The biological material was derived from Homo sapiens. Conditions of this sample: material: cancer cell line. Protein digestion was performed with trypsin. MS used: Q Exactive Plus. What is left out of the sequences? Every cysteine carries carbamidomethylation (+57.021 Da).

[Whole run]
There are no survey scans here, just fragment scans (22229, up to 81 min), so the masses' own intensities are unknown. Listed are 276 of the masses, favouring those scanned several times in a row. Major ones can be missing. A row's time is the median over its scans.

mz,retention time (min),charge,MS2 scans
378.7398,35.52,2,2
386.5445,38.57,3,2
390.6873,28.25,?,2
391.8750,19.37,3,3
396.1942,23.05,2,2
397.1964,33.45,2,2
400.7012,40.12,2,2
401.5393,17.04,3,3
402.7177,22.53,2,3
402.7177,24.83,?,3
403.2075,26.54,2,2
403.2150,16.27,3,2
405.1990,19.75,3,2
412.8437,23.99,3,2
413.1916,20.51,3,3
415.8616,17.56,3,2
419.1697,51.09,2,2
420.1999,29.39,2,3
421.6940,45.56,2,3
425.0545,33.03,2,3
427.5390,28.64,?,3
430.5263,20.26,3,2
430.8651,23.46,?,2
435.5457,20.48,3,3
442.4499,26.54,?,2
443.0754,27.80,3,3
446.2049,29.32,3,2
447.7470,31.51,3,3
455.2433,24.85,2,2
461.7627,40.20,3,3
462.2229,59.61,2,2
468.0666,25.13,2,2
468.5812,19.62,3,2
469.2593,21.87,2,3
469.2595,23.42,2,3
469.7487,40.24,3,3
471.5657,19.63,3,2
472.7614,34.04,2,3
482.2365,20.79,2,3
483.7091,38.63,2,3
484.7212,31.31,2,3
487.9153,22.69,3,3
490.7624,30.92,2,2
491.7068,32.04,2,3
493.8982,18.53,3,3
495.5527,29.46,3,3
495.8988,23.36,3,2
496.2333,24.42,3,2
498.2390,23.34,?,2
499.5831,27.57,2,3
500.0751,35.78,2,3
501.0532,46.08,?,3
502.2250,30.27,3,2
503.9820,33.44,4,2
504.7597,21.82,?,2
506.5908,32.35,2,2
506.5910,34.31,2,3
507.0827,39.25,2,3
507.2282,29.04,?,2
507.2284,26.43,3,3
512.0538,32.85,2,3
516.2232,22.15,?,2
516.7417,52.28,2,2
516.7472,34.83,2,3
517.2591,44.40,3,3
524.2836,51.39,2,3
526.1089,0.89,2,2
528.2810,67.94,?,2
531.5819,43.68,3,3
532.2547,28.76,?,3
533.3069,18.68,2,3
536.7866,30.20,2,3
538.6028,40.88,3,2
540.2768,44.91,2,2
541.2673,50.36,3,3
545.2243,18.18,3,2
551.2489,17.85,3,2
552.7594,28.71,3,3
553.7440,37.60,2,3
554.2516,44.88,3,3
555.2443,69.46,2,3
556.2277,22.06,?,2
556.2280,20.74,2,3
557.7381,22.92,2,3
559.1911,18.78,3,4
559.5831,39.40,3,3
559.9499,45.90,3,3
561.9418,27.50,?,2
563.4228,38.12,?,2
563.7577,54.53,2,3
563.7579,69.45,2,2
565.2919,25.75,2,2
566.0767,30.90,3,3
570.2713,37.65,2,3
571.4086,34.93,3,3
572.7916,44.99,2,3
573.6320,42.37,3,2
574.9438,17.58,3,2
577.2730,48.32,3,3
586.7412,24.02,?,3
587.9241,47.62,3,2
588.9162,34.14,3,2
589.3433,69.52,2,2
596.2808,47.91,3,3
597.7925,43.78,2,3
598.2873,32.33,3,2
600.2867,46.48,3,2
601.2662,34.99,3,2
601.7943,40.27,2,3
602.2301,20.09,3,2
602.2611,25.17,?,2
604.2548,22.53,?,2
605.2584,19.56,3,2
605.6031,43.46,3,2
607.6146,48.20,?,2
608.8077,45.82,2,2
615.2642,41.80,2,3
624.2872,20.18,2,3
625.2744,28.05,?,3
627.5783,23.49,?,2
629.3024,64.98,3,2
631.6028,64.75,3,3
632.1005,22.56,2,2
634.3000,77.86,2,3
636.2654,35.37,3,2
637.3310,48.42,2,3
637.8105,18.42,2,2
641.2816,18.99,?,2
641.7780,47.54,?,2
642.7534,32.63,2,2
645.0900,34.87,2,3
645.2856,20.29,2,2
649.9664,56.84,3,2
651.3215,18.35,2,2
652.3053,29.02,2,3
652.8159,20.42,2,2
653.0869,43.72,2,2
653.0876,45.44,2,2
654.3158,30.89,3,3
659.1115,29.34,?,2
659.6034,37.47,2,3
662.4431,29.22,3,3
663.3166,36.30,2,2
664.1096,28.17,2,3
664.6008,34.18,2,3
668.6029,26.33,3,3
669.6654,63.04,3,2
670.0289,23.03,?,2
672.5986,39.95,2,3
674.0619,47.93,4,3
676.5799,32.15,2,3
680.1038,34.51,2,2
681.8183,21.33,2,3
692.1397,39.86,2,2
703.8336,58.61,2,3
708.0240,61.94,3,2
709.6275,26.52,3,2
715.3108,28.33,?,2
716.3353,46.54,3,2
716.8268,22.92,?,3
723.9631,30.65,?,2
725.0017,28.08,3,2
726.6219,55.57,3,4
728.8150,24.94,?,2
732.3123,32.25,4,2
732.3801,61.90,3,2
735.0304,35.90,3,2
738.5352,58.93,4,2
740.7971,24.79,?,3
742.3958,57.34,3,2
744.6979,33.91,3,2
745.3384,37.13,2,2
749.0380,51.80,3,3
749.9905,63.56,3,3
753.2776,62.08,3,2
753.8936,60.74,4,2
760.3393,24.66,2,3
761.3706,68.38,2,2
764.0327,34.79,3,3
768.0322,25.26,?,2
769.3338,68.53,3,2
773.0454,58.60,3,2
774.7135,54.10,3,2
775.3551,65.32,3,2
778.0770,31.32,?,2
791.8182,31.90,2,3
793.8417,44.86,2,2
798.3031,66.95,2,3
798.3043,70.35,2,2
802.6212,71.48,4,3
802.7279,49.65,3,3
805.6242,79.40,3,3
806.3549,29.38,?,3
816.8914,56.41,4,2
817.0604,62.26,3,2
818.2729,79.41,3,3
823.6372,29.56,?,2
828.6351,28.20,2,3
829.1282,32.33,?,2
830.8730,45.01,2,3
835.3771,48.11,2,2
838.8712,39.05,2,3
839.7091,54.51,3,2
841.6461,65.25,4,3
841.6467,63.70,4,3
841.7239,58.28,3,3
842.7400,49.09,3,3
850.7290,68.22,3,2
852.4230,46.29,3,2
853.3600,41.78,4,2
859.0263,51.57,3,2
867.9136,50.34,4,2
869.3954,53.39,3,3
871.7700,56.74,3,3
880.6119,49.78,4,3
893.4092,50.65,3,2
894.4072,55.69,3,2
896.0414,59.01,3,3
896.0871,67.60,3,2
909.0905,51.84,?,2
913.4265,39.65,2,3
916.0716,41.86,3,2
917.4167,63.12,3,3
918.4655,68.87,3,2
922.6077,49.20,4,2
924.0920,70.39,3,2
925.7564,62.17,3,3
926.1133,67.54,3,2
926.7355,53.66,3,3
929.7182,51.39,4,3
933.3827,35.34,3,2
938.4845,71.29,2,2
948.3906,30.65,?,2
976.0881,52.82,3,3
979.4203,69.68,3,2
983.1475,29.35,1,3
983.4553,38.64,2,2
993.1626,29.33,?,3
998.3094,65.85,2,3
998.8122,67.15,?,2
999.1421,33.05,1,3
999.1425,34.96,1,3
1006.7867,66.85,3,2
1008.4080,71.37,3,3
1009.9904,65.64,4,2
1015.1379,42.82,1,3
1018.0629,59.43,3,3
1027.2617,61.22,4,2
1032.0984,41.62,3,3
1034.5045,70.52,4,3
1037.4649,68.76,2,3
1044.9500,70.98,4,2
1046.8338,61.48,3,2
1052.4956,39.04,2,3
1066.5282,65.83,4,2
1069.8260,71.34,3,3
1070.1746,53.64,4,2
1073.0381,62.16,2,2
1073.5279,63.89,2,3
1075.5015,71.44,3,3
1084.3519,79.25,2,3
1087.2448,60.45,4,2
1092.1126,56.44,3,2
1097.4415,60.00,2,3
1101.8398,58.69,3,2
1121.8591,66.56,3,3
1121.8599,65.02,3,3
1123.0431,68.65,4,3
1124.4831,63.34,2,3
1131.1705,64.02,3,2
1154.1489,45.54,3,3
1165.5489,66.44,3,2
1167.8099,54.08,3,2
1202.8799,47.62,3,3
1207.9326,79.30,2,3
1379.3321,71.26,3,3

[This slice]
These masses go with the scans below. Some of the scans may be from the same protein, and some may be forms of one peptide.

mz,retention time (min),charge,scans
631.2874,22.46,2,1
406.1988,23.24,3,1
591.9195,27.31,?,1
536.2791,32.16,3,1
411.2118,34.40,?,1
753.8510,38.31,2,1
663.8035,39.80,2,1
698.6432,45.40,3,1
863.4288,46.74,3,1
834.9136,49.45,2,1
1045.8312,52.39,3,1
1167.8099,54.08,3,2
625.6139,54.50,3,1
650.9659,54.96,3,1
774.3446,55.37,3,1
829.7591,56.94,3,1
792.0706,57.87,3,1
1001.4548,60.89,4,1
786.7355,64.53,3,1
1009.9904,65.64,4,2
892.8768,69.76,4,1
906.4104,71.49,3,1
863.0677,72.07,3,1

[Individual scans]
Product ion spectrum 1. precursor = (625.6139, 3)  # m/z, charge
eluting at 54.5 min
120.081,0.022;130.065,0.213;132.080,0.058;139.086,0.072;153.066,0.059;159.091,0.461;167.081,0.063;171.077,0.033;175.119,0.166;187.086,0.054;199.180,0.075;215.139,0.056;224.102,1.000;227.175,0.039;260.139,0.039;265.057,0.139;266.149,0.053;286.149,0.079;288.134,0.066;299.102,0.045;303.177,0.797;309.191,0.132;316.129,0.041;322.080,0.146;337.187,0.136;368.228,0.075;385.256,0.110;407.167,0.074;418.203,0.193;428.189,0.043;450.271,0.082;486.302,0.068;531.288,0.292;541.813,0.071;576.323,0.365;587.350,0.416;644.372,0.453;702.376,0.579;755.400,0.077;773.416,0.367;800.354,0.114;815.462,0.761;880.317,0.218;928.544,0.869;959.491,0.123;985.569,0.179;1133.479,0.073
Leading candidate: DRSS(ph)TTSTWELLDQR
ID confidence: less likely, 25%
Other possibilities: DRSSTTS(ph)TWELLDQR - less likely, 25%; DRS(ph)STTSTWELLDQR - less likely, 20%; DRSST(ph)TSTWELLDQR - less likely, 10%; another sequence or form - less likely, 20%
The peaks do not settle the modification site.
Assigned peaks (top candidate): 303.177 y2 | 159.091 imm(W) | 644.372 y5 | 773.416 y6 | 531.288 y4 | 418.203 y3 | 175.119 y1 | 959.491 y7 | 286.149 y2-NH3 | 755.400 y6-H2O | 1133.479 b10-H3PO4 | 266.149 y4 2+ | 428.189 b4-H3PO4

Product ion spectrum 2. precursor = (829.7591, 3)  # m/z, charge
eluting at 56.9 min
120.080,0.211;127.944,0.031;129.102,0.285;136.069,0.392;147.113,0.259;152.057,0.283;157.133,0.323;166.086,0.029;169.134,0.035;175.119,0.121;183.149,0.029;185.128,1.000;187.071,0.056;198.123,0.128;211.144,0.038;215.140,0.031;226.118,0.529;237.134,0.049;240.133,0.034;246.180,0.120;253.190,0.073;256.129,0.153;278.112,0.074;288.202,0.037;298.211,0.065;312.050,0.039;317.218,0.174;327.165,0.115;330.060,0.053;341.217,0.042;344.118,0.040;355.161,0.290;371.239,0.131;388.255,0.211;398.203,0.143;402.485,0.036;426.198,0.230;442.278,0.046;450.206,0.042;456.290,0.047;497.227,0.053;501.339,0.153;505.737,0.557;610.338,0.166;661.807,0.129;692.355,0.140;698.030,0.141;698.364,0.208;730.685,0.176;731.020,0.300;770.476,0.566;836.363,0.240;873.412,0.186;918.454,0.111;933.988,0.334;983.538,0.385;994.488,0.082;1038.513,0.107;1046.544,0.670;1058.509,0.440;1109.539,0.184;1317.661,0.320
Leading candidate: IAIPQEAYNAVHVSGS(ph)PTALAAVK
ID confidence: highly likely, 95%
Assigned peaks: 185.128 b2 | 1046.544 y21-H3PO4 2+ | 770.476 y8 | 226.118 internal PQ | 933.988 y19-H3PO4 2+ | 157.133 a2 | 1317.661 y13 | 355.161 internal PQE | 129.102 y1-H2O | 147.113 y1 | 426.198 internal PQEA | 388.255 y4 | 317.218 y3 | 610.338 y13-H3PO4 2+ | 501.339 y5 | 198.123 internal PQ-CO | 246.180 y2 | 918.454 y18 2+ | 994.488 y10 | 278.112 internal YN | 298.211 b3 | 237.134 internal VH | 211.144 internal IP | 183.149 internal IP-CO

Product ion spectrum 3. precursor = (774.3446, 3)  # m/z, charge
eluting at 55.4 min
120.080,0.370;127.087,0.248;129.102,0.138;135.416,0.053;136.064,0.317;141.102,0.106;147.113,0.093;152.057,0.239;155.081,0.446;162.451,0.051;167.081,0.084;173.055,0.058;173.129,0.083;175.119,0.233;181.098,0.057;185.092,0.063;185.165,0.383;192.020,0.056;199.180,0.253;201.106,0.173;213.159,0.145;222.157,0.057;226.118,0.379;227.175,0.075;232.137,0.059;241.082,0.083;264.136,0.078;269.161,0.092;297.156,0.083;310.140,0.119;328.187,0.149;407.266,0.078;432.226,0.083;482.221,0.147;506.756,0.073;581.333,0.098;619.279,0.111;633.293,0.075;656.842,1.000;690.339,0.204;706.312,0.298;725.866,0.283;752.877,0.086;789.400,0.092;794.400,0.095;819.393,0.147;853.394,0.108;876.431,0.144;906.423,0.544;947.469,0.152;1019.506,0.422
Leading candidate: GPAAEEEASS(ph)PPVLSLSHFCR
ID confidence: more likely than not, 80%
Other possibilities: GPAAEEEAS(ph)SPPVLSLSHFCR - less likely, 20%
The peaks do not settle the modification site.
Assigned peaks (top candidate): 656.842 y11 2+ | 906.423 y7 | 155.081 b2 | 1019.506 y8 | 185.165 internal VL-CO | 226.118 b3 | 120.080 imm(F) | 706.312 y5 | 127.087 a2 | 175.119 y1 | 482.221 y3 | 819.393 y6 | 213.159 internal VL | 310.140 y4 2+ | 619.279 y4 | 269.161 a4 | 297.156 b4 | 407.266 internal PPVL

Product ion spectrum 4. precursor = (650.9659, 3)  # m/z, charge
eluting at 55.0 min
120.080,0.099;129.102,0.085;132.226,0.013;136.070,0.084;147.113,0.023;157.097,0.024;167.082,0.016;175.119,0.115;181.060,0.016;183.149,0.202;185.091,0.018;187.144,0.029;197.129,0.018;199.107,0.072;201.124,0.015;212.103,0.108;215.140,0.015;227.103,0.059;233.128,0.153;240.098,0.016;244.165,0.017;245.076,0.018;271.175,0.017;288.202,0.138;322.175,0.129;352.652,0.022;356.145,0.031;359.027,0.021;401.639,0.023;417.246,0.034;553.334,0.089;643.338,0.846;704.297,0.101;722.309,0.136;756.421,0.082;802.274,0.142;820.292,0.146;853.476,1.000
Leading candidate: PNPSSTSS(ph)PYPLPEEIR
ID confidence: about even, 40%
Other possibilities: PNPSSTS(ph)SPYPLPEEIR - less likely, 15%; PNPS(ph)STSSPYPLPEEIR - less likely, 15%; PNPSS(ph)TSSPYPLPEEIR - less likely, 10%; another sequence or form - less likely, 20%
The peaks do not settle the modification site.
Assigned peaks (top candidate): 853.476 y7 | 643.338 y5 | 820.292 b8-H2O | 288.202 y2 | 322.175 y5 2+ | 175.119 y1 | 212.103 b2 | 756.421 y6 | 199.107 internal PE-CO | 227.103 internal PE | 417.246 y3 | 356.145 internal PEE | 157.097 internal PS-CO | 185.091 internal PS | 271.175 y2-NH3 | 167.082 internal PS-H2O

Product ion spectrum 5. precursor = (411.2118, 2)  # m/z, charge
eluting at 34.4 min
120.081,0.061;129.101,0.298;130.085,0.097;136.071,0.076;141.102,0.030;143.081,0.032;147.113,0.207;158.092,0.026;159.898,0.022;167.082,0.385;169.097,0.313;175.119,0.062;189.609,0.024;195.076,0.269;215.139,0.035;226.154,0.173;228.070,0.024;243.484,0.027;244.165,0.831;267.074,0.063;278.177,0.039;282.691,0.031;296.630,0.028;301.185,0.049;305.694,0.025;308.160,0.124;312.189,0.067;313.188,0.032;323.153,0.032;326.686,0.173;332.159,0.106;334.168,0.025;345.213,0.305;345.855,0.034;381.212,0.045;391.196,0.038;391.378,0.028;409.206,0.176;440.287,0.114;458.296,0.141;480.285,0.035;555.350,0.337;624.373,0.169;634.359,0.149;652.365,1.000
Leading candidate: VS(ph)PLTPK
ID confidence: almost certain, 99%
Assigned peaks: 244.165 y2 | 555.350 y5 | 169.097 b2-H3PO4 | 345.213 y3 | 129.101 y1-H2O | 147.113 y1 | 226.154 y2-H2O | 624.373 y6-H3PO4 | 458.296 y4 | 440.287 y4-H2O | 130.085 y1-NH3 | 312.189 internal PLT | 267.074 b2 | 278.177 y5 2+ | 215.139 internal LT | 480.285 b5-H3PO4

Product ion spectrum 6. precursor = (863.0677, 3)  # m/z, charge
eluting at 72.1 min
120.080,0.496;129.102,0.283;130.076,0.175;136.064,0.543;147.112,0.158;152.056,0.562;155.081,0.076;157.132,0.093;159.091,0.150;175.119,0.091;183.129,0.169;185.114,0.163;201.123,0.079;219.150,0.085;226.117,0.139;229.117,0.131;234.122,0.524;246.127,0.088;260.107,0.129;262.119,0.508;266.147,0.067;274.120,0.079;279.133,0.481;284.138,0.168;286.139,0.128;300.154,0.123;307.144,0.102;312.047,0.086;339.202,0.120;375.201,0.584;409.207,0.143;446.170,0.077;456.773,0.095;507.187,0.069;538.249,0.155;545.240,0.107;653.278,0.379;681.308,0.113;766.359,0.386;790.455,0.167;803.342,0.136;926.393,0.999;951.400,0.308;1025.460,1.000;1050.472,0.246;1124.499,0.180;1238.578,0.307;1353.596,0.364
Leading candidate: NFIMEGGAMVLADGGVVCIDEFDK
ID confidence: almost certain, 99%
Assigned peaks: 1025.460 y8 | 926.393 y7 | 375.201 b3 | 234.122 a2 | 262.119 b2 | 120.080 imm(F) | 766.359 y6 | 653.278 y5 | 1353.596 y12 | 951.400 b9 | 1238.578 y11 | 129.102 y1-H2O | 1050.472 b10 | 147.112 y1 | 538.249 y4 | 409.207 y3 | 803.342 b8-NH3 | 229.117 internal ID | 260.107 internal VC | 300.154 internal LAD | 246.127 internal CI-CO | 201.123 internal ID-CO | 274.120 internal CI

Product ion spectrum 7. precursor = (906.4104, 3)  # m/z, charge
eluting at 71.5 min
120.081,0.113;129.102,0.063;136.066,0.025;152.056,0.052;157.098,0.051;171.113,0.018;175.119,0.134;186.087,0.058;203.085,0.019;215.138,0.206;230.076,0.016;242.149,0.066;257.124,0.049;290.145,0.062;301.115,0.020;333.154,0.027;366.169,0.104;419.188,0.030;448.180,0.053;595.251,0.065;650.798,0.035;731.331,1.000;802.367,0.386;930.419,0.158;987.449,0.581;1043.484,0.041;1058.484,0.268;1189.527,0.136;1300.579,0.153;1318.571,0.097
Leading candidate: FGQDFSTFLEAGVEMAGQAPSQEDR
ID confidence: almost certain, 99%
Assigned peaks: 731.331 y6 | 987.449 y9 | 802.367 y7 | 1058.484 y10 | 930.419 y8 | 1300.579 b12 | 1189.527 y11 | 175.119 y1 | 120.081 imm(F) | 366.169 y6 2+ | 1318.571 y12 | 595.251 b5 | 129.102 internal GV-CO | 290.145 y2 | 186.087 internal GQ | 448.180 b4 | 157.098 internal GV | 257.124 internal AGQ | 1043.484 b9 | 419.188 y3 | 333.154 b3 | 301.115 internal GQD | 203.085 internal MA

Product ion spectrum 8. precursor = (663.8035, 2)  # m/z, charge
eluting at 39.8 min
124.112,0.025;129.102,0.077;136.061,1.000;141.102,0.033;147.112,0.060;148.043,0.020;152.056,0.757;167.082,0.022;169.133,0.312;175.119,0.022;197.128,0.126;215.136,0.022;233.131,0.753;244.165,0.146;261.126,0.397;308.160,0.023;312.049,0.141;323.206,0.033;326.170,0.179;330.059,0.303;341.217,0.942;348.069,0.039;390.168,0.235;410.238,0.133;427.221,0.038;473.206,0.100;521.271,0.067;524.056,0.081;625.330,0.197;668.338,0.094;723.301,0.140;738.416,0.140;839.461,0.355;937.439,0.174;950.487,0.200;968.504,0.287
Leading candidate: M(ox)LETLSQS(ph)PPK
ID confidence: highly likely, 95%
Assigned peaks: 341.217 y3 | 233.131 a2 | 261.126 b2 | 839.461 y8-H3PO4 | 968.504 y9-H3PO4 | 390.168 b3 | 625.330 y6-H3PO4 | 326.170 b3-CH4SO | 937.439 y8 | 244.165 y2 | 738.416 y7-H3PO4 | 723.301 y6 | 410.238 y4-H3PO4 | 197.128 b2-CH4SO | 473.206 b4-H2O | 129.102 y1-H2O | 147.112 y1 | 427.221 b4-CH4SO | 323.206 y3-H2O | 215.136 internal TL

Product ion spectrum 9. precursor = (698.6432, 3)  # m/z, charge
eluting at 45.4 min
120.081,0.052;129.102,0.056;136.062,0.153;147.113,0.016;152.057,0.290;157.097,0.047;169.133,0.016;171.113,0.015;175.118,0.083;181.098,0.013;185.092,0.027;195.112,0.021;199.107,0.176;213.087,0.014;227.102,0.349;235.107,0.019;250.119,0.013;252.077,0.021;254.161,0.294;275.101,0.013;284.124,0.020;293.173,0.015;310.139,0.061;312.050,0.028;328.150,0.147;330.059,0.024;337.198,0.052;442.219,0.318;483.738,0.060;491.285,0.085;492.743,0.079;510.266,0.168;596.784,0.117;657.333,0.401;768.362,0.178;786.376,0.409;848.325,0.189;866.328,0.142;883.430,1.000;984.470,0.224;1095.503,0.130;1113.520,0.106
Leading candidate: RPTSTSSS(ph)PETPEFSTFR
ID confidence: less likely, 35%
Other possibilities: RPTSTSS(ph)SPETPEFSTFR - less likely, 15%; RPT(ph)STSSSPETPEFSTFR - less likely, 10%; RPTSTS(ph)SSPETPEFSTFR - less likely, 10%; another sequence or form - less likely, 30%
The peaks do not settle the modification site.
Assigned peaks (top candidate): 883.430 y7 | 786.376 y6 | 657.333 y5 | 227.102 internal PE | 442.219 y7 2+ | 254.161 b2 | 984.470 y8 | 768.362 y6-H2O | 199.107 internal PT | 510.266 y4 | 328.150 internal PET | 1095.503 y9-H2O | 596.784 y10-H2O 2+ | 1113.520 y9 | 175.118 y1 | 492.743 y8 2+ | 310.139 internal PET-H2O | 483.738 y8-H2O 2+ | 120.081 imm(F) | 337.198 b3-H2O | 235.107 internal FS | 171.113 internal PT-CO | 181.098 internal PT-H2O

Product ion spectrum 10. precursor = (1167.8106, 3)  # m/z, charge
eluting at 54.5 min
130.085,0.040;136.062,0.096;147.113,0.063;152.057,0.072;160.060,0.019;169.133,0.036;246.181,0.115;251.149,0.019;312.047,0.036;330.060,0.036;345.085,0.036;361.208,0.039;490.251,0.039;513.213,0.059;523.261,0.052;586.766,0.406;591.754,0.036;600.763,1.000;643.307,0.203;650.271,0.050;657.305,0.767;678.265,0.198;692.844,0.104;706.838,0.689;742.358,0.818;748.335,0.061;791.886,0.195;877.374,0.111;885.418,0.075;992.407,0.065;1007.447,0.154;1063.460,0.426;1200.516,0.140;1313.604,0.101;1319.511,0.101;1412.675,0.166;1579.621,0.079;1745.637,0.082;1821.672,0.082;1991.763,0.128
Leading candidate: no reliable match

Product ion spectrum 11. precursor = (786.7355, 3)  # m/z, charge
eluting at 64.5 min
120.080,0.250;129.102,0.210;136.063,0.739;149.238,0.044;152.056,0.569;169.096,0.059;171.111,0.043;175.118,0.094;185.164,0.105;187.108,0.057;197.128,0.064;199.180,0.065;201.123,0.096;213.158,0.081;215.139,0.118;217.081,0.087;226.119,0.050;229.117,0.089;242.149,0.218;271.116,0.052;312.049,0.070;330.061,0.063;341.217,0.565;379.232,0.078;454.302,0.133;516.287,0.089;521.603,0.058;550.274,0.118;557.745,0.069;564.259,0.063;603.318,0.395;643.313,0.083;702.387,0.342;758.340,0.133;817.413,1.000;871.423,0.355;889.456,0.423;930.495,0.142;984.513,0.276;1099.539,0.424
Leading candidate: TGFSHIDLIDLDTIDVSNLNR
ID confidence: almost certain, 99%
Assigned peaks: 817.413 y7 | 1099.539 b10 | 603.318 y5 | 871.423 b8 | 702.387 y6 | 984.513 b9 | 120.080 imm(F) | 930.495 y8 | 758.340 b7 | 215.139 internal TI | 550.274 b10 2+ | 201.123 internal ID-CO | 175.118 y1 | 516.287 y4 | 229.117 internal ID | 217.081 internal DT | 643.313 b6 | 197.128 internal TI-H2O | 169.096 internal VS-H2O | 187.108 internal VS

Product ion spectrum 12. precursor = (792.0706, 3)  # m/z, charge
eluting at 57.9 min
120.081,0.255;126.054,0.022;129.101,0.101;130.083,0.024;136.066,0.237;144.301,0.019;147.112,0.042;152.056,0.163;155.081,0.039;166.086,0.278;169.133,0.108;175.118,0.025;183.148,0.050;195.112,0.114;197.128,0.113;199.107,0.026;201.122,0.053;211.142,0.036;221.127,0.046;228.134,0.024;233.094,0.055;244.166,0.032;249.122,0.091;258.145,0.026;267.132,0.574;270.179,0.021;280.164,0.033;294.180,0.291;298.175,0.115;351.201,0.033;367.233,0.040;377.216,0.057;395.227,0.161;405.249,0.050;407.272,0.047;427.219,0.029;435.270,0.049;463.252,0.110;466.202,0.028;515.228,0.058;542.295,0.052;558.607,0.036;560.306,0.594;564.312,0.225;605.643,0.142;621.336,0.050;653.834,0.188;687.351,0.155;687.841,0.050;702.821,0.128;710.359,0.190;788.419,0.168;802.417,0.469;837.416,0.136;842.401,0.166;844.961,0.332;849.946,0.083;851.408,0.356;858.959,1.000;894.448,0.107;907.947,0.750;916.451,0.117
Leading candidate: ALLHEGPES(ph)PHRPSLIPPVTF
ID confidence: almost certain, 99%
Assigned peaks: 858.959 b16-H3PO4 2+ | 907.947 b16 2+ | 560.306 y5 | 267.132 y2 | 802.417 b15-H3PO4 2+ | 851.408 b15 2+ | 294.180 internal PPV | 166.086 y1 | 120.081 imm(F) | 564.312 b5 | 653.834 b12-H3PO4 2+ | 842.401 b15-H2O 2+ | 395.227 internal PPVT | 702.821 b12 2+ | 916.451 b9-H3PO4 | 298.175 internal PSL | 195.112 internal PP | 197.128 internal PV | 463.252 y4 | 169.133 internal PV-CO | 249.122 y2-H2O | 201.122 internal SL | 542.295 y5-H2O | 621.336 b6 | 183.148 internal IP-CO | 435.270 b4 | 407.272 a4 | 155.081 internal GP | 211.142 internal IP | 280.164 internal PSL-H2O

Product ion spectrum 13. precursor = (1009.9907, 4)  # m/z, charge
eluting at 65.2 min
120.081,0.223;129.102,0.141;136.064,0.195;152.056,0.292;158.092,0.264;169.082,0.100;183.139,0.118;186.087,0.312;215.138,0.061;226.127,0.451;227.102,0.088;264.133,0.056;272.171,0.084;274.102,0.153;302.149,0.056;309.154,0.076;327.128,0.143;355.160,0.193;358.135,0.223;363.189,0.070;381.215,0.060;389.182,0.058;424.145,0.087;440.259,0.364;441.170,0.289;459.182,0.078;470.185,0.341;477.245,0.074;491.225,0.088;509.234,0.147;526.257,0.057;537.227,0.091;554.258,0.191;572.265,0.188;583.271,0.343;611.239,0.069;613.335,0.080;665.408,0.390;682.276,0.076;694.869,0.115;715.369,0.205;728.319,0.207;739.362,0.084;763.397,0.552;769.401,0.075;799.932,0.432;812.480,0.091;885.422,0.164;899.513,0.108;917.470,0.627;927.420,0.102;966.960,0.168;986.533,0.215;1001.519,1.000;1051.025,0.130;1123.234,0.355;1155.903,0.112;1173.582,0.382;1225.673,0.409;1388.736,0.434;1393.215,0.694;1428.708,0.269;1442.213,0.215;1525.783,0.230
Leading candidate: NAGDTLPQEDLPLTKPEMFENPLYGS(ph)LSSFPKPAPR
ID confidence: highly likely, 85%
Other possibilities: another sequence or form - less likely, 15%
Assigned peaks: 1393.215 y25-H3PO4 2+ | 1388.736 y13-H3PO4 | 799.932 y15-H3PO4 2+ | 1225.673 y12-H3PO4 | 665.408 y6 | 1173.582 y21-H3PO4 2+ | 440.259 y4 | 583.271 internal PQEDL | 470.185 internal PQED | 186.087 b2 | 441.170 b5-H2O | 158.092 a2 | 120.081 imm(F) | 358.135 b4 | 1442.213 y25 2+ | 986.533 y9 | 355.160 internal PQE | 554.258 b6-H2O | 572.265 b6 | 966.960 b18-H2O 2+ | 274.102 internal GDT | 694.869 y13-H3PO4 2+ | 1155.903 y30 3+ | 899.513 y8 | 812.480 y7 | 227.102 internal PE | 272.171 y2 | 613.335 y12-H3PO4 2+ | 459.182 b5 | 215.138 internal TL

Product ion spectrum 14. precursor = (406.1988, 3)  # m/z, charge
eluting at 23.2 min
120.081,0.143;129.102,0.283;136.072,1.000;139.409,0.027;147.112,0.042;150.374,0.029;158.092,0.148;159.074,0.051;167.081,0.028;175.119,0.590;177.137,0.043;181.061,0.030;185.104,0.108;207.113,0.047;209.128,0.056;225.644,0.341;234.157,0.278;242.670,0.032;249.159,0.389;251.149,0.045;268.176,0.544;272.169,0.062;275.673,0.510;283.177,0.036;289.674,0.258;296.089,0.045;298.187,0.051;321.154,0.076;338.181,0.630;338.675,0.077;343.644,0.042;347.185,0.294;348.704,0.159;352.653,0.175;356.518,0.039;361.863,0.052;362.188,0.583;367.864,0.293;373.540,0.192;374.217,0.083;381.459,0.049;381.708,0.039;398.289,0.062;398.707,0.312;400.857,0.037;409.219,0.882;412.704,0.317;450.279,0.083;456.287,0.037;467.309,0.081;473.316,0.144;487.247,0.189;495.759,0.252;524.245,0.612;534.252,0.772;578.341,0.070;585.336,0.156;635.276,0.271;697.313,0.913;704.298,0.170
Leading candidate: KRLS(ph)QDAYR
ID confidence: almost certain, 99%
Assigned peaks: 409.219 y3 | 338.181 y2 | 524.245 y4 | 175.119 y1 | 268.176 b2-NH3 | 234.157 b4-H3PO4 2+ | 635.276 y5-NH3 | 495.759 y8-H3PO4 2+ | 373.540 parent-H3PO4 3+ | 158.092 y1-NH3 | 467.309 b4-H3PO4 | 321.154 y2-NH3 | 398.289 b3 | 298.187 b5-H3PO4 2+

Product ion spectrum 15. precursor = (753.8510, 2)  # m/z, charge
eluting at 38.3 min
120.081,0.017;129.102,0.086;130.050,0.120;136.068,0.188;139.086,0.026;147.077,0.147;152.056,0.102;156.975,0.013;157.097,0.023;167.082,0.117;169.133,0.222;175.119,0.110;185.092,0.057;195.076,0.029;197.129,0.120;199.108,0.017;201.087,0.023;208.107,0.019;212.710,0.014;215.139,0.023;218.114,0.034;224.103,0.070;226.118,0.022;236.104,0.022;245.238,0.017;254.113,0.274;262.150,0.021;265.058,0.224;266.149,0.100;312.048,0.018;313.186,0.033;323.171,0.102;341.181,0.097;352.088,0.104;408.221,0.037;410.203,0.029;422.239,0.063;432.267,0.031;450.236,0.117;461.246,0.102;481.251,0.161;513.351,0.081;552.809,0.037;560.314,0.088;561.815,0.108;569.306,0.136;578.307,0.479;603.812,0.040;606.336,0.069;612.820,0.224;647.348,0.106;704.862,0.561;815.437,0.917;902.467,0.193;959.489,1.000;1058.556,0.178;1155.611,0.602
Leading candidate: no peptide assigned

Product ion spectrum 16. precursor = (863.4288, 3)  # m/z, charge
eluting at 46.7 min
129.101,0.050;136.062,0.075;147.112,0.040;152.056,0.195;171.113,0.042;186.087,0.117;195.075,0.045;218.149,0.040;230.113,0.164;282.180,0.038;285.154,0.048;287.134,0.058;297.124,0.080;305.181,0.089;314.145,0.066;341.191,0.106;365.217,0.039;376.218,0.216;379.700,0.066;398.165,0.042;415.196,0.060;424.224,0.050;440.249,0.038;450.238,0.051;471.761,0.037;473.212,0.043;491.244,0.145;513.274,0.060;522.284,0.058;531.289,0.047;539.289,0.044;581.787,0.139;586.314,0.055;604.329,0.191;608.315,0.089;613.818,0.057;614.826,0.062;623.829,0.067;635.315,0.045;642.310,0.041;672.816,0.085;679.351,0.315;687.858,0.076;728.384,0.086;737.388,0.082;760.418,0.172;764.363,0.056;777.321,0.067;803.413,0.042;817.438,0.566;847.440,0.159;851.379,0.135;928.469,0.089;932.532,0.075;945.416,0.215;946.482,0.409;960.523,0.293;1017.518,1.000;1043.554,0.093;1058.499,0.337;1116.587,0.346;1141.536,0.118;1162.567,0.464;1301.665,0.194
Leading candidate: SPRPTS(ph)APAITQGQVAEGGVLDASAK
ID confidence: highly likely, 90%
Other possibilities: SPRPT(ph)SAPAITQGQVAEGGVLDASAK - less likely, 5%
The peaks do not settle the modification site.
Assigned peaks (top candidate): 1017.518 y11 | 817.438 y9 | 946.482 y10 | 1116.587 y12 | 1058.499 b10 | 679.351 b7-H3PO4 | 960.523 b10-H3PO4 | 376.218 y4 | 945.416 b9 | 1301.665 y14 | 604.329 y6 | 760.418 y8 | 230.113 internal TQ | 847.440 b9-H3PO4 | 491.244 y5 | 1141.536 b11-H2O | 186.087 internal QG | 341.191 b3 | 928.469 y10-H2O | 305.181 y3 | 608.315 b6-H3PO4 | 672.816 b13 2+ | 737.388 b15-H3PO4 2+ | 687.858 b14-H3PO4 2+ | 623.829 b13-H3PO4 2+ | 777.321 b7 | 314.145 internal QGQ | 415.196 internal TQGQ | 287.134 internal TQG | 613.818 y13-H2O 2+ | 586.314 y6-H2O | 129.101 y1-H2O | 424.224 b9-H3PO4 2+ | 285.154 internal GQV | 531.289 b11-H3PO4 2+ | 539.289 b5 | 473.212 b9 2+ | 171.113 internal VA | 218.149 y2 | 147.112 y1 | 282.180 internal PAI

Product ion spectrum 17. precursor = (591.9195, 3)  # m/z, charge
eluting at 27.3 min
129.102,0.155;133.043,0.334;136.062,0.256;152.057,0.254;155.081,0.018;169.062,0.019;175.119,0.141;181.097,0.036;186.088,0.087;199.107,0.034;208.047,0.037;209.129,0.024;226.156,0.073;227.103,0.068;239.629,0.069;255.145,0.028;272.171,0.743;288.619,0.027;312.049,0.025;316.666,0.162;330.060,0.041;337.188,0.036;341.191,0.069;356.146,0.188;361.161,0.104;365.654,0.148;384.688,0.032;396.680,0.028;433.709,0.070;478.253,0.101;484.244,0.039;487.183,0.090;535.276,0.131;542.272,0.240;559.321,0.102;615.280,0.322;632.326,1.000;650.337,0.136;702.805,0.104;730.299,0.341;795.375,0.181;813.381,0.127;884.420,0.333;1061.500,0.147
Leading candidate: KPEEMPTACPGHS(ph)PR
ID confidence: almost certain, 99%
Assigned peaks: 632.326 y6-H3PO4 | 272.171 y2 | 730.299 y6 | 133.043 imm(C(cam)) | 884.420 b8 | 615.280 b5 | 356.146 internal PEE | 795.375 b7-H2O | 316.666 y6-H3PO4 2+ | 365.654 y6 2+ | 1061.500 y10-H3PO4 | 175.119 y1 | 535.276 y5-H3PO4 | 813.381 b7 | 702.805 b13-H3PO4 2+ | 478.253 y4-H3PO4 | 487.183 internal PEEM | 226.156 b2 | 433.709 b8-H2O 2+ | 341.191 y3-H3PO4 | 239.629 y4-H3PO4 2+ | 227.103 internal PE | 484.244 b4 | 181.097 internal PT-H2O | 337.188 b3-H2O | 199.107 internal PT | 255.145 y2-NH3 | 396.680 y7-H3PO4 2+ | 288.619 y4 2+ | 209.129 b2-NH3 | 155.081 internal PG

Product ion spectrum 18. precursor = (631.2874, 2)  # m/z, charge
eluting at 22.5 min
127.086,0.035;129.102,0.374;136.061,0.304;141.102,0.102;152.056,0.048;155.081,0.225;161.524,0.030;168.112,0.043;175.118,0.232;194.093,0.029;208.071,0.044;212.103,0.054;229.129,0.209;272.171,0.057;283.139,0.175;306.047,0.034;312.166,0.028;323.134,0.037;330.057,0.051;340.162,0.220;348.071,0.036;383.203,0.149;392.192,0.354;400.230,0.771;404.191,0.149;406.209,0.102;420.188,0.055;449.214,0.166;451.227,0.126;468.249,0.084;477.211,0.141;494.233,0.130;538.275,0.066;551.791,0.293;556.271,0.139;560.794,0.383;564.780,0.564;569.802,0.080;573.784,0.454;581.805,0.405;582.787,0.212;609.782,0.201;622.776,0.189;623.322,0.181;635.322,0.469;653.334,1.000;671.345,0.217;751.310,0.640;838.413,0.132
Leading candidate: not identified

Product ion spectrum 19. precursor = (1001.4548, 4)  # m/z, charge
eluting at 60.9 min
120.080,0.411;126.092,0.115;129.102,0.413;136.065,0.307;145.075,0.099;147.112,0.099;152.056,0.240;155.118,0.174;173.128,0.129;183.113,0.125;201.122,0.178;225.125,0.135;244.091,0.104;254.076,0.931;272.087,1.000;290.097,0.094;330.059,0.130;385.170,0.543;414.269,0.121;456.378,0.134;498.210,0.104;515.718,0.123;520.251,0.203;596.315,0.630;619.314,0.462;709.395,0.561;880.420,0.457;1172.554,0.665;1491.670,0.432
Leading candidate: DSSLPGDLHVTSGPES(ph)PFNNIFNDVDKSEDLPSHQK
ID confidence: less likely, 30%
Other possibilities: DSSLPGDLHVTS(ph)GPESPFNNIFNDVDKSEDLPSHQK - less likely, 15%; DSSLPGDLHVT(ph)SGPESPFNNIFNDVDKSEDLPSHQK - less likely, 5%; another sequence or form - about even, 50%
The peaks do not settle the modification site.
Assigned peaks (top candidate): 272.087 b3-H2O | 1172.554 y20 2+ | 596.315 y5 | 709.395 y6 | 385.170 b4-H2O | 619.314 internal PGDLHV | 1491.670 y26 2+ | 129.102 y1-H2O | 120.080 imm(F) | 520.251 internal PGDLH | 201.122 internal SL | 173.128 internal SL-CO | 183.113 internal SL-H2O | 147.112 y1 | 290.097 b3

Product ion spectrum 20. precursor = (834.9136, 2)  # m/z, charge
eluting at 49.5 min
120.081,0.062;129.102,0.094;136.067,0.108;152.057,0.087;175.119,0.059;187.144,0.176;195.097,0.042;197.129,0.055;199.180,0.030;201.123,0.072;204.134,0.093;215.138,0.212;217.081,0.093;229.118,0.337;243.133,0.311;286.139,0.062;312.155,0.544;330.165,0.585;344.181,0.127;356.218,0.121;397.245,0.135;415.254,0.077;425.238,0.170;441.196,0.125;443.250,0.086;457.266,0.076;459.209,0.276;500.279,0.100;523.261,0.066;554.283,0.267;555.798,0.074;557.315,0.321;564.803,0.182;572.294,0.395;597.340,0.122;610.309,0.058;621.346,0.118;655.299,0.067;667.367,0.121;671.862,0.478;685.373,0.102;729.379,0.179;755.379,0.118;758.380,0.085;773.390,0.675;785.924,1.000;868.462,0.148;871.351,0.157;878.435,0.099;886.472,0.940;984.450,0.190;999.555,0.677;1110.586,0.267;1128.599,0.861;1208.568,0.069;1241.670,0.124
Leading candidate: IDTIEIITDRQS(ph)GK
ID confidence: almost certain, 99%
Assigned peaks: 785.924 parent-H3PO4 2+ | 886.472 y8-H3PO4 | 1128.599 y10-H3PO4 | 999.555 y9-H3PO4 | 773.390 y7-H3PO4 | 330.165 b3 | 312.155 b3-H2O | 572.294 b5 | 229.118 b2 | 557.315 y5-H3PO4 | 243.133 internal IE | 459.209 internal DTIE | 554.283 b5-H2O | 215.138 internal TI | 984.450 y8 | 564.803 y10-H3PO4 2+ | 729.379 y13-H3PO4 2+ | 187.144 internal TI-CO | 425.238 b4-H2O | 344.181 internal TIE | 356.218 internal IEI | 667.367 b6-H2O | 621.346 y11-H3PO4 2+ | 685.373 b6 | 500.279 y9-H3PO4 2+ | 129.102 y1-H2O | 217.081 internal DT | 204.134 y2 | 443.250 b4 | 415.254 a4 | 457.266 internal TIEI | 201.123 a2 | 1208.568 y10-H2O | 197.129 internal TI-H2O

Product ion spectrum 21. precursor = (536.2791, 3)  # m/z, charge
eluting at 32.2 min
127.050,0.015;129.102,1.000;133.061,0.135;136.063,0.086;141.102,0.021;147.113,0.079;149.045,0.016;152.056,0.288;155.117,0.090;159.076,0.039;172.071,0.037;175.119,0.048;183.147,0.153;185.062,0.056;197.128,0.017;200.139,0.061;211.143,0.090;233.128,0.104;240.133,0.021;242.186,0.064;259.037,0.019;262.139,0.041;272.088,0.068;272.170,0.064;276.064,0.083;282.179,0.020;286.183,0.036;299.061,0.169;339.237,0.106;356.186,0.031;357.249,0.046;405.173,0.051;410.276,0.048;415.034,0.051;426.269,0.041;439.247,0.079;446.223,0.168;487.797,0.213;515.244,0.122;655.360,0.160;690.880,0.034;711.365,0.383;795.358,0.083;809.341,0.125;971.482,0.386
Leading candidate: KAPLKPYPVS(ph)PSDK
ID confidence: almost certain, 99%
Assigned peaks: 129.102 y1-H2O | 971.482 y9-H3PO4 | 711.365 y7-H3PO4 | 446.223 y4 | 655.360 y12-H3PO4 2+ | 809.341 y7 | 515.244 y5-H3PO4 | 339.237 internal PLK | 147.113 y1 | 200.139 b2 | 405.173 y7 2+ | 410.276 b4 | 262.139 y2 | 690.880 y13-H3PO4 2+ | 356.186 y7-H3PO4 2+ | 282.179 internal APL | 197.128 b4-NH3 2+

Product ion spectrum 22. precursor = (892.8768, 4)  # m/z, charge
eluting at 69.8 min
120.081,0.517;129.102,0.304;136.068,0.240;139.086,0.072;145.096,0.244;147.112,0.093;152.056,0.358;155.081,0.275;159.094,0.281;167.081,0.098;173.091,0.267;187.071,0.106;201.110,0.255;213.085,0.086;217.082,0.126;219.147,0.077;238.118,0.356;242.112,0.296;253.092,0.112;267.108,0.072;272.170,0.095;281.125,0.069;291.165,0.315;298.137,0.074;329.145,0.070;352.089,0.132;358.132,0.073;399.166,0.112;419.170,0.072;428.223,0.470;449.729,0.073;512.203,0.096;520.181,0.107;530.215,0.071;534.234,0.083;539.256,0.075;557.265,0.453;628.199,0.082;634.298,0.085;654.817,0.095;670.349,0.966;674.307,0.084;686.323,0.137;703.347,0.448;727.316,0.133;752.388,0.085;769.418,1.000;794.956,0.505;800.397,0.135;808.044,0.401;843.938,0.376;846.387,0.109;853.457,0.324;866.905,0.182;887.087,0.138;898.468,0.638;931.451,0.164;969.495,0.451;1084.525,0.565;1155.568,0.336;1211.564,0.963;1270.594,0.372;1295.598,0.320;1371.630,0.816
Leading candidate: ATSSSNPS(ph)S(ph)PAPDWYKDFVTDADAEVLEHSGK
ID confidence: less likely, 25%
Other possibilities: ATS(ph)SSNPSS(ph)PAPDWYKDFVTDADAEVLEHSGK - less likely, 20%; ATSSS(ph)NPSS(ph)PAPDWYKDFVTDADAEVLEHSGK - less likely, 20%; ATSS(ph)SNPSS(ph)PAPDWYKDFVTDADAEVLEHSGK - less likely, 10%; another sequence or form - less likely, 25%
The peaks do not settle the modification site.
Assigned peaks (top candidate): 769.418 y7 | 670.349 y6 | 1211.564 y21 2+ | 1371.630 y13 | 898.468 y8 | 1084.525 y10 | 120.081 imm(F) | 428.223 y4 | 557.265 y5 | 969.495 y9 | 808.044 y21 3+ | 1270.594 y12 | 1155.568 y11 | 1295.598 y23 2+ | 291.165 y3 | 129.102 y1-H2O | 242.112 b3-H2O | 159.094 imm(W) | 155.081 b2-H2O | 173.091 b2 | 145.096 a2 | 866.905 y16 2+ | 686.323 y13 2+ | 217.082 internal TD | 399.166 internal PDW | 187.071 internal DA | 147.112 y1 | 213.085 internal PD | 752.388 y7-NH3 | 539.256 y5-H2O | 449.729 y8 2+ | 267.108 internal EH | 530.215 b6-H2O | 329.145 b4-H2O

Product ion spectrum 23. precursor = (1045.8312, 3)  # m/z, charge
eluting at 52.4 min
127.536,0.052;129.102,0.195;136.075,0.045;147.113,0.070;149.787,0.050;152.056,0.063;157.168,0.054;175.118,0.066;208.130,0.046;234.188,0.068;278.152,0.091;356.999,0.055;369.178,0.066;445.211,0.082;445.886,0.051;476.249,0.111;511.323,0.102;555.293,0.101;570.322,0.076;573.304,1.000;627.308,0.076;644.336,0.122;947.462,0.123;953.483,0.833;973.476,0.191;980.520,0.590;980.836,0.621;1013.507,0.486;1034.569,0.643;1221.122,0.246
Leading candidate: KQELANSSDATLPDRPLS(ph)PPLT(ph)APPTMK
ID confidence: more likely than not, 75%
Other possibilities: KQELANSS(ph)DATLPDRPLSPPLT(ph)APPTMK - less likely, 5%; KQELANS(ph)SDATLPDRPLSPPLT(ph)APPTMK - less likely, 5%; another sequence or form - less likely, 15%
The peaks do not settle the modification site.
Assigned peaks (top candidate): 573.304 y5 | 953.483 b18-H3PO4 2+ | 1034.569 y10-H3PO4 | 129.102 y1-H2O | 973.476 b9 | 644.336 y6 | 476.249 y4 | 555.293 y5-H2O | 278.152 y2 | 570.322 b5 | 627.308 y6-NH3 | 147.113 y1 | 369.178 b3-NH3

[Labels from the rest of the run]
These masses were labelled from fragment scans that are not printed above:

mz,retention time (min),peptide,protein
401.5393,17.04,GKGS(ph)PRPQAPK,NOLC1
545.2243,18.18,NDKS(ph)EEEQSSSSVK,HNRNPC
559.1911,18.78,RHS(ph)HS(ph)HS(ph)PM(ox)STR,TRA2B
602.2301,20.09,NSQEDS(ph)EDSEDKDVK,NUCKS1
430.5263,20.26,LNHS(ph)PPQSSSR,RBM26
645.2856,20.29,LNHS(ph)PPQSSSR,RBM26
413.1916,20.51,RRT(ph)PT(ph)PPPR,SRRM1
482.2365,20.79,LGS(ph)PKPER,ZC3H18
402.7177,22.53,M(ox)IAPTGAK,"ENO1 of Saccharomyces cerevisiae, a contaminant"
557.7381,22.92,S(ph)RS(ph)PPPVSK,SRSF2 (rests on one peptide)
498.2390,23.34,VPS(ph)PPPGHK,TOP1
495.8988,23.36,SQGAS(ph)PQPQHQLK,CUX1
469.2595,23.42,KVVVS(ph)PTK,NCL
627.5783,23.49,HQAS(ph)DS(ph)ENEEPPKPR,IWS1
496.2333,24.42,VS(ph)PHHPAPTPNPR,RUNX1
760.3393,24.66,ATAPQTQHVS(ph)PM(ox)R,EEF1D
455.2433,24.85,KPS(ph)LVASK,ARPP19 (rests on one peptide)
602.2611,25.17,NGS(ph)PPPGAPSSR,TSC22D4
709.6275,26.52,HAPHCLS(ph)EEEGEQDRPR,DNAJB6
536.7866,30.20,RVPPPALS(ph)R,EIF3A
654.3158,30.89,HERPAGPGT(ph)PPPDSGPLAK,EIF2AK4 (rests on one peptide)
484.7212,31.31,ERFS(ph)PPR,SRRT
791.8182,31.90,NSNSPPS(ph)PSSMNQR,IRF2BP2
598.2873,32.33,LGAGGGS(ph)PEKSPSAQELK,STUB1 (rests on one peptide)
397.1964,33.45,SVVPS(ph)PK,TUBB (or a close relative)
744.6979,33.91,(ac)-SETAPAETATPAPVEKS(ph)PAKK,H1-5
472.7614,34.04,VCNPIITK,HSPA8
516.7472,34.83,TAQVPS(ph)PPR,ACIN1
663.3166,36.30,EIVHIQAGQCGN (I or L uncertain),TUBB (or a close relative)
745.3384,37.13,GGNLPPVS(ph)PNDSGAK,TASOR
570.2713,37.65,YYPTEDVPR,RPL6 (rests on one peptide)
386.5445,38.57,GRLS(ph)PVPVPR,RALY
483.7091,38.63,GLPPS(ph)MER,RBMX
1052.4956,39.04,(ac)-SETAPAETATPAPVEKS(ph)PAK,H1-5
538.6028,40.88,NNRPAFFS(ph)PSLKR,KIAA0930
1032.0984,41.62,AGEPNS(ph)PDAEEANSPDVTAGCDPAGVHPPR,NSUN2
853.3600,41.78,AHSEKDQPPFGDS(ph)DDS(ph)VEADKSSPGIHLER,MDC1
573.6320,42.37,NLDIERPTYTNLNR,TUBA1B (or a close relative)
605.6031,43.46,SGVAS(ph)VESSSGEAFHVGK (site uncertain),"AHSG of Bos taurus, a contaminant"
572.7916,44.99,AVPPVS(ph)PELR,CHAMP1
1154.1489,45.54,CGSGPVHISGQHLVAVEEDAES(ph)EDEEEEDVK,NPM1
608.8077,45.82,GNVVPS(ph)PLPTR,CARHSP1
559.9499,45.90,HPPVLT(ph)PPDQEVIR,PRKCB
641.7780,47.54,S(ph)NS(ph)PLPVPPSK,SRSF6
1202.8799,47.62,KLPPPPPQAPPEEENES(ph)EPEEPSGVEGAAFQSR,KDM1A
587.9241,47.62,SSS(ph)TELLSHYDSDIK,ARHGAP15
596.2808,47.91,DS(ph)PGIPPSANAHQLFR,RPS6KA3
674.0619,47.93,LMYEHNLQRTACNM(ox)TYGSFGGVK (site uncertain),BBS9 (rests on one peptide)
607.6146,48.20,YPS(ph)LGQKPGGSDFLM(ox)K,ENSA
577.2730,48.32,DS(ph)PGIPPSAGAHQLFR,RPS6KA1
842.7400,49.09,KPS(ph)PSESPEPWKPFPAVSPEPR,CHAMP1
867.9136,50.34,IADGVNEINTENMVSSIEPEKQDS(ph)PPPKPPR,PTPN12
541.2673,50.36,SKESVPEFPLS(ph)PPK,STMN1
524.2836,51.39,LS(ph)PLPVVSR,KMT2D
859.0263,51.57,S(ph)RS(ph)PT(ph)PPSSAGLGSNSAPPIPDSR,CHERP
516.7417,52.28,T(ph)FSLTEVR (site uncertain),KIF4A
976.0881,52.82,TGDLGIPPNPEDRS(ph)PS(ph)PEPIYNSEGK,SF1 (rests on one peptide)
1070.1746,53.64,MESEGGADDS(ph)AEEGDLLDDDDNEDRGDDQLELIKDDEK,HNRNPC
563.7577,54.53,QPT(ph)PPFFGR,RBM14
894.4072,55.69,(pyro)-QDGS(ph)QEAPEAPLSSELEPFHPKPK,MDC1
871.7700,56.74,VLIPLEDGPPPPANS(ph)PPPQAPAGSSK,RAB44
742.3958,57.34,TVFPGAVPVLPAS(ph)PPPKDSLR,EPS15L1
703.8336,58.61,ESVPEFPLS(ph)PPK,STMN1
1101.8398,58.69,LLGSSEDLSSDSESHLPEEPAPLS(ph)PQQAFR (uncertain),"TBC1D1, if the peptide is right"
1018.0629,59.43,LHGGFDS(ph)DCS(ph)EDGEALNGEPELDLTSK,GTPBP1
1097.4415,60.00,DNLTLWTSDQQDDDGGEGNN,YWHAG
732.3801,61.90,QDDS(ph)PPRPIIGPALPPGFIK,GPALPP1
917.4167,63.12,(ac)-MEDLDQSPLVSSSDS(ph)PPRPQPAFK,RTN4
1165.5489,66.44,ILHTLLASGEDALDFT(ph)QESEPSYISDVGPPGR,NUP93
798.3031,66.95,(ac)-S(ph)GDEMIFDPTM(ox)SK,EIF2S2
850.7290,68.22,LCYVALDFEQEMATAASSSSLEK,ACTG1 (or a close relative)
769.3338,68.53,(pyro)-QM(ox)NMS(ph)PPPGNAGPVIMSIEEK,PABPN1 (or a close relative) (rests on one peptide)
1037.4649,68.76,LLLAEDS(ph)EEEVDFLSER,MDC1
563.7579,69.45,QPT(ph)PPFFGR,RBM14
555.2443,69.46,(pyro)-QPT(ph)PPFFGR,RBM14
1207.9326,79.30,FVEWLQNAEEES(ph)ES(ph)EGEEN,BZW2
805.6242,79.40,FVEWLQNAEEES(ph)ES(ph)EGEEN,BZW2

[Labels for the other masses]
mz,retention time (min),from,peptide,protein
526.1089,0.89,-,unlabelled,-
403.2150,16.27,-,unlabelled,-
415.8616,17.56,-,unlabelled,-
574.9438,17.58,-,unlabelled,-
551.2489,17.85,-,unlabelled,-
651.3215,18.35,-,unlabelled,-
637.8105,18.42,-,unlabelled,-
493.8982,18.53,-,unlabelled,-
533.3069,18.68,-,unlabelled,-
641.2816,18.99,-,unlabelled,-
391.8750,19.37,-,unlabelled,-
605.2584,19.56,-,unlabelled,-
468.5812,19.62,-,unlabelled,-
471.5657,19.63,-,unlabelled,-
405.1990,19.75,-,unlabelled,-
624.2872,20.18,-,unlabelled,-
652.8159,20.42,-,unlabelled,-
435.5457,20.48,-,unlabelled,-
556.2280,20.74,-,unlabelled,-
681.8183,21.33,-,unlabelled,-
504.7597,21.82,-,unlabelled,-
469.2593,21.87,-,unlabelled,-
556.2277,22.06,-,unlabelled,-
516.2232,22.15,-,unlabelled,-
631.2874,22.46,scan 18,unlabelled,-
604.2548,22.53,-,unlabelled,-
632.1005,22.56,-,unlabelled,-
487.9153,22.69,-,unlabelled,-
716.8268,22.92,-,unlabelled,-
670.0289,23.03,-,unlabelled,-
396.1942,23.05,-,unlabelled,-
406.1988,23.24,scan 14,KRLS(ph)QDAYR,NCF1B (or a close relative)
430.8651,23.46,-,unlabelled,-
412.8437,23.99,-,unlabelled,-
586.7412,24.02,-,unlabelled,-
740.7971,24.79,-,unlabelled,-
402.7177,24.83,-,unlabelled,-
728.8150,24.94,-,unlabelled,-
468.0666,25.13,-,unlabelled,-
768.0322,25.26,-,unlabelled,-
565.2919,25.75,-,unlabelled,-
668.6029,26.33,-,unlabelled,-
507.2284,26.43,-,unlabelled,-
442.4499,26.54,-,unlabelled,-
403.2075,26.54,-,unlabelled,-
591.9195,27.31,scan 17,KPEEMPTACPGHS(ph)PR,SMARCAL1
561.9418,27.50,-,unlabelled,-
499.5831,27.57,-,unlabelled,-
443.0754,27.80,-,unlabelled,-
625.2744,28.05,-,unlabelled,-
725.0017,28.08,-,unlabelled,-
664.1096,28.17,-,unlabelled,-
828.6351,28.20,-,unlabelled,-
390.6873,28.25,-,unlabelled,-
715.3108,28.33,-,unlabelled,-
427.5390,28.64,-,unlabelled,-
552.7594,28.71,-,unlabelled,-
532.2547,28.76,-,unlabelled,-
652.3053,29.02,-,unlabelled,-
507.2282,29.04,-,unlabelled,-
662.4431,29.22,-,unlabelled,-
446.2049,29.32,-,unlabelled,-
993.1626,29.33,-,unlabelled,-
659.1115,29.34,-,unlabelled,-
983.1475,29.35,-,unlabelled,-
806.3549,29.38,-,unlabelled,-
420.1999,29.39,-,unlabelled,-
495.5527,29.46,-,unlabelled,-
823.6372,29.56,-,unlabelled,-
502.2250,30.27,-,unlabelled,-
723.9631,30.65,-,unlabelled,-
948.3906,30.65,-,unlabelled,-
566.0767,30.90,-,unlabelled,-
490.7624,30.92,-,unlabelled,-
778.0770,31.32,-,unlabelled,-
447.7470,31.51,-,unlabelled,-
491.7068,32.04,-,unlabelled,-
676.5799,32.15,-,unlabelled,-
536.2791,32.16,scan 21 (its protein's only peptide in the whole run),KAPLKPYPVS(ph)PSDK,IARS1 (rests on one peptide)
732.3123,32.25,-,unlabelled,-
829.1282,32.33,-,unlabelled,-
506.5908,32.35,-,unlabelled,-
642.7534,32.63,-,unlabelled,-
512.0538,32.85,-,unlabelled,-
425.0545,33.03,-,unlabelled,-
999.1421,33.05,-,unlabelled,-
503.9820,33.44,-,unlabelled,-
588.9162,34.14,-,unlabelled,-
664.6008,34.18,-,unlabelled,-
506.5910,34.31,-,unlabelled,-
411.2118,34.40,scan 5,VS(ph)PLTPK,KDM3B
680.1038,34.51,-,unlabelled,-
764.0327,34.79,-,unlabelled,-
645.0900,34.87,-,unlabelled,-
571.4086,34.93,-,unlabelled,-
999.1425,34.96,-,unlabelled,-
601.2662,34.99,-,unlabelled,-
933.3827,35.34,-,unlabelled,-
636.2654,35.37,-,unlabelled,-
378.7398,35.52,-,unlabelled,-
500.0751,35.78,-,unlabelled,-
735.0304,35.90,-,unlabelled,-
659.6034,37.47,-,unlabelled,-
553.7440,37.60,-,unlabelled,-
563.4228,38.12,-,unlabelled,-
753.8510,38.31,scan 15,unlabelled,-
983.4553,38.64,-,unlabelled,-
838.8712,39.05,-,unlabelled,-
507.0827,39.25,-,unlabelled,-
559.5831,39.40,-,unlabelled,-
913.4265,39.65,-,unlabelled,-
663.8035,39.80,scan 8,M(ox)LETLSQS(ph)PPK,PCBP2
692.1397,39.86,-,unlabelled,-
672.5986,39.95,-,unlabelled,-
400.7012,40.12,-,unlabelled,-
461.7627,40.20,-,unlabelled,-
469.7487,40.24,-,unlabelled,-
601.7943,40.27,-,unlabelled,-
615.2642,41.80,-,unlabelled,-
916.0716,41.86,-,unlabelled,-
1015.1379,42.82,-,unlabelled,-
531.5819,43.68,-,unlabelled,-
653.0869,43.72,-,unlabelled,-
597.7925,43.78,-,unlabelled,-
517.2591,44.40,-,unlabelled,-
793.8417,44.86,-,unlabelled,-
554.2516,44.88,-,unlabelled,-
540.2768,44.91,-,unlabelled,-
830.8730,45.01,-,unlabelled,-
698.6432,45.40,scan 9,RPTSTSSS(ph)PETPEFSTFR (only a guess),"HIDE1, if the peptide is right"
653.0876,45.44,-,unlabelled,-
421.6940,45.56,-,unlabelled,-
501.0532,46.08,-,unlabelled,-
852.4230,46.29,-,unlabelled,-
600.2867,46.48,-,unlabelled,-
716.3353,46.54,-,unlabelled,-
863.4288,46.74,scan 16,SPRPTS(ph)APAITQGQVAEGGVLDASAK (site uncertain),EPB41
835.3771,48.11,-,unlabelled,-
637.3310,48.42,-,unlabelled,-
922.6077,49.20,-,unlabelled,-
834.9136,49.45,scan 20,IDTIEIITDRQS(ph)GK,HNRNPA2B1
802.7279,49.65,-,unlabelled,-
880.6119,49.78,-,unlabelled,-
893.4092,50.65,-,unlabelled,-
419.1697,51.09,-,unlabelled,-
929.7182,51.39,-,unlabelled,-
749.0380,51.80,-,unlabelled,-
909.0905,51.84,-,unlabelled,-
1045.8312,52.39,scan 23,KQELANSSDATLPDRPLS(ph)PPLT(ph)APPTMK (site uncertain),RAP1GAP2
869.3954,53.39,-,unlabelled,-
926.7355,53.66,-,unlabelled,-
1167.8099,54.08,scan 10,unlabelled,-
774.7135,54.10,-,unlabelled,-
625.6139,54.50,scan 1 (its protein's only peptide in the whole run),DRSS(ph)TTSTWELLDQR (site uncertain),CARS2 (rests on one peptide)
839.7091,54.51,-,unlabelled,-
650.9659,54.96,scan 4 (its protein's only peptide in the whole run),PNPSSTSS(ph)PYPLPEEIR (only a guess),"SKAP2, if the peptide is right (rests on one peptide)"
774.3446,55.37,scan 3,GPAAEEEASS(ph)PPVLSLSHFCR (site uncertain),ASPM
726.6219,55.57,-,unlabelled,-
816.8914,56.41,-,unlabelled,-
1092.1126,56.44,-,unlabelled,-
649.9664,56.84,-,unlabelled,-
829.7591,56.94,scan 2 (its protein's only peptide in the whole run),IAIPQEAYNAVHVSGS(ph)PTALAAVK,QRICH1 (rests on one peptide)
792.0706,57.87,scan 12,ALLHEGPES(ph)PHRPSLIPPVTF,INPP5D
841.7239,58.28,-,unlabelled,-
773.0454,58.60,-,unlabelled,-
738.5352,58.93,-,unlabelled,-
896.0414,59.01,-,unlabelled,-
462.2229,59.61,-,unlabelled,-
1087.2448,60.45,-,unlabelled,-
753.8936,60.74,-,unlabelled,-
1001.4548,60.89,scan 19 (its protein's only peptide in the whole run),DSSLPGDLHVTSGPES(ph)PFNNIFNDVDKSEDLPSHQK (only a guess),"LMTK2, if the peptide is right (rests on one peptide)"
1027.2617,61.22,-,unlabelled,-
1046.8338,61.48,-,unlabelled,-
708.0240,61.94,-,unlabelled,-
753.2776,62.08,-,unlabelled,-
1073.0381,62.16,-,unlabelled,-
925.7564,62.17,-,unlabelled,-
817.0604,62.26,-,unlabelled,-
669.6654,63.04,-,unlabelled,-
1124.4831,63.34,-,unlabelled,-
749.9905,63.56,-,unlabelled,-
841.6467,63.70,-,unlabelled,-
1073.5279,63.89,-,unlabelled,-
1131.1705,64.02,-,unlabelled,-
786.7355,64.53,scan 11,TGFSHIDLIDLDTIDVSNLNR,UBA2
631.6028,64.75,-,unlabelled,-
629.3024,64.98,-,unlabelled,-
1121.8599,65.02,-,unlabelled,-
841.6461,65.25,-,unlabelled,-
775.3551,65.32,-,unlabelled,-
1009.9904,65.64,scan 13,NAGDTLPQEDLPLTKPEMFENPLYGS(ph)LSSFPKPAPR,INPP5D
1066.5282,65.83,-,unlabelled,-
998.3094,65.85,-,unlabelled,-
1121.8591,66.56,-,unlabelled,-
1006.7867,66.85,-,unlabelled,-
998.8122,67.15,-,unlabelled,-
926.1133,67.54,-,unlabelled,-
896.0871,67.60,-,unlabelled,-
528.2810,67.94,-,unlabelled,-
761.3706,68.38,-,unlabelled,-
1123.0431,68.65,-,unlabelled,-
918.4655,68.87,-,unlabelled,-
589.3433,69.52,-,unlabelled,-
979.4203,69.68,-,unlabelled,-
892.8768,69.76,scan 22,ATSSSNPS(ph)S(ph)PAPDWYKDFVTDADAEVLEHSGK (only a guess),"ATRX, if the peptide is right"
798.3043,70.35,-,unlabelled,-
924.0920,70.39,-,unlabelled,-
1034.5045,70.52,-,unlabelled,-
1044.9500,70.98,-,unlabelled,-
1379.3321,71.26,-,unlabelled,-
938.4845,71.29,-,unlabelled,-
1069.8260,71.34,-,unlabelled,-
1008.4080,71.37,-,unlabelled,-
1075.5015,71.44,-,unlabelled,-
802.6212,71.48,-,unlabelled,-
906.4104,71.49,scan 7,FGQDFSTFLEAGVEMAGQAPSQEDR,TLN1
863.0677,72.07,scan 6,NFIMEGGAMVLADGGVVCIDEFDK,MCM5
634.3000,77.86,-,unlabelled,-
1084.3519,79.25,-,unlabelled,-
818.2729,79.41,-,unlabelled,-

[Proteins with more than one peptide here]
- Scans 12 and 13: 2 peptides of Phosphatidylinositol 3,4,5-trisphosphate 5-phosphatase 1 (INPP5D, Q92835). These scans cover residues 281-301 and 999-1034 of its 1189 residues.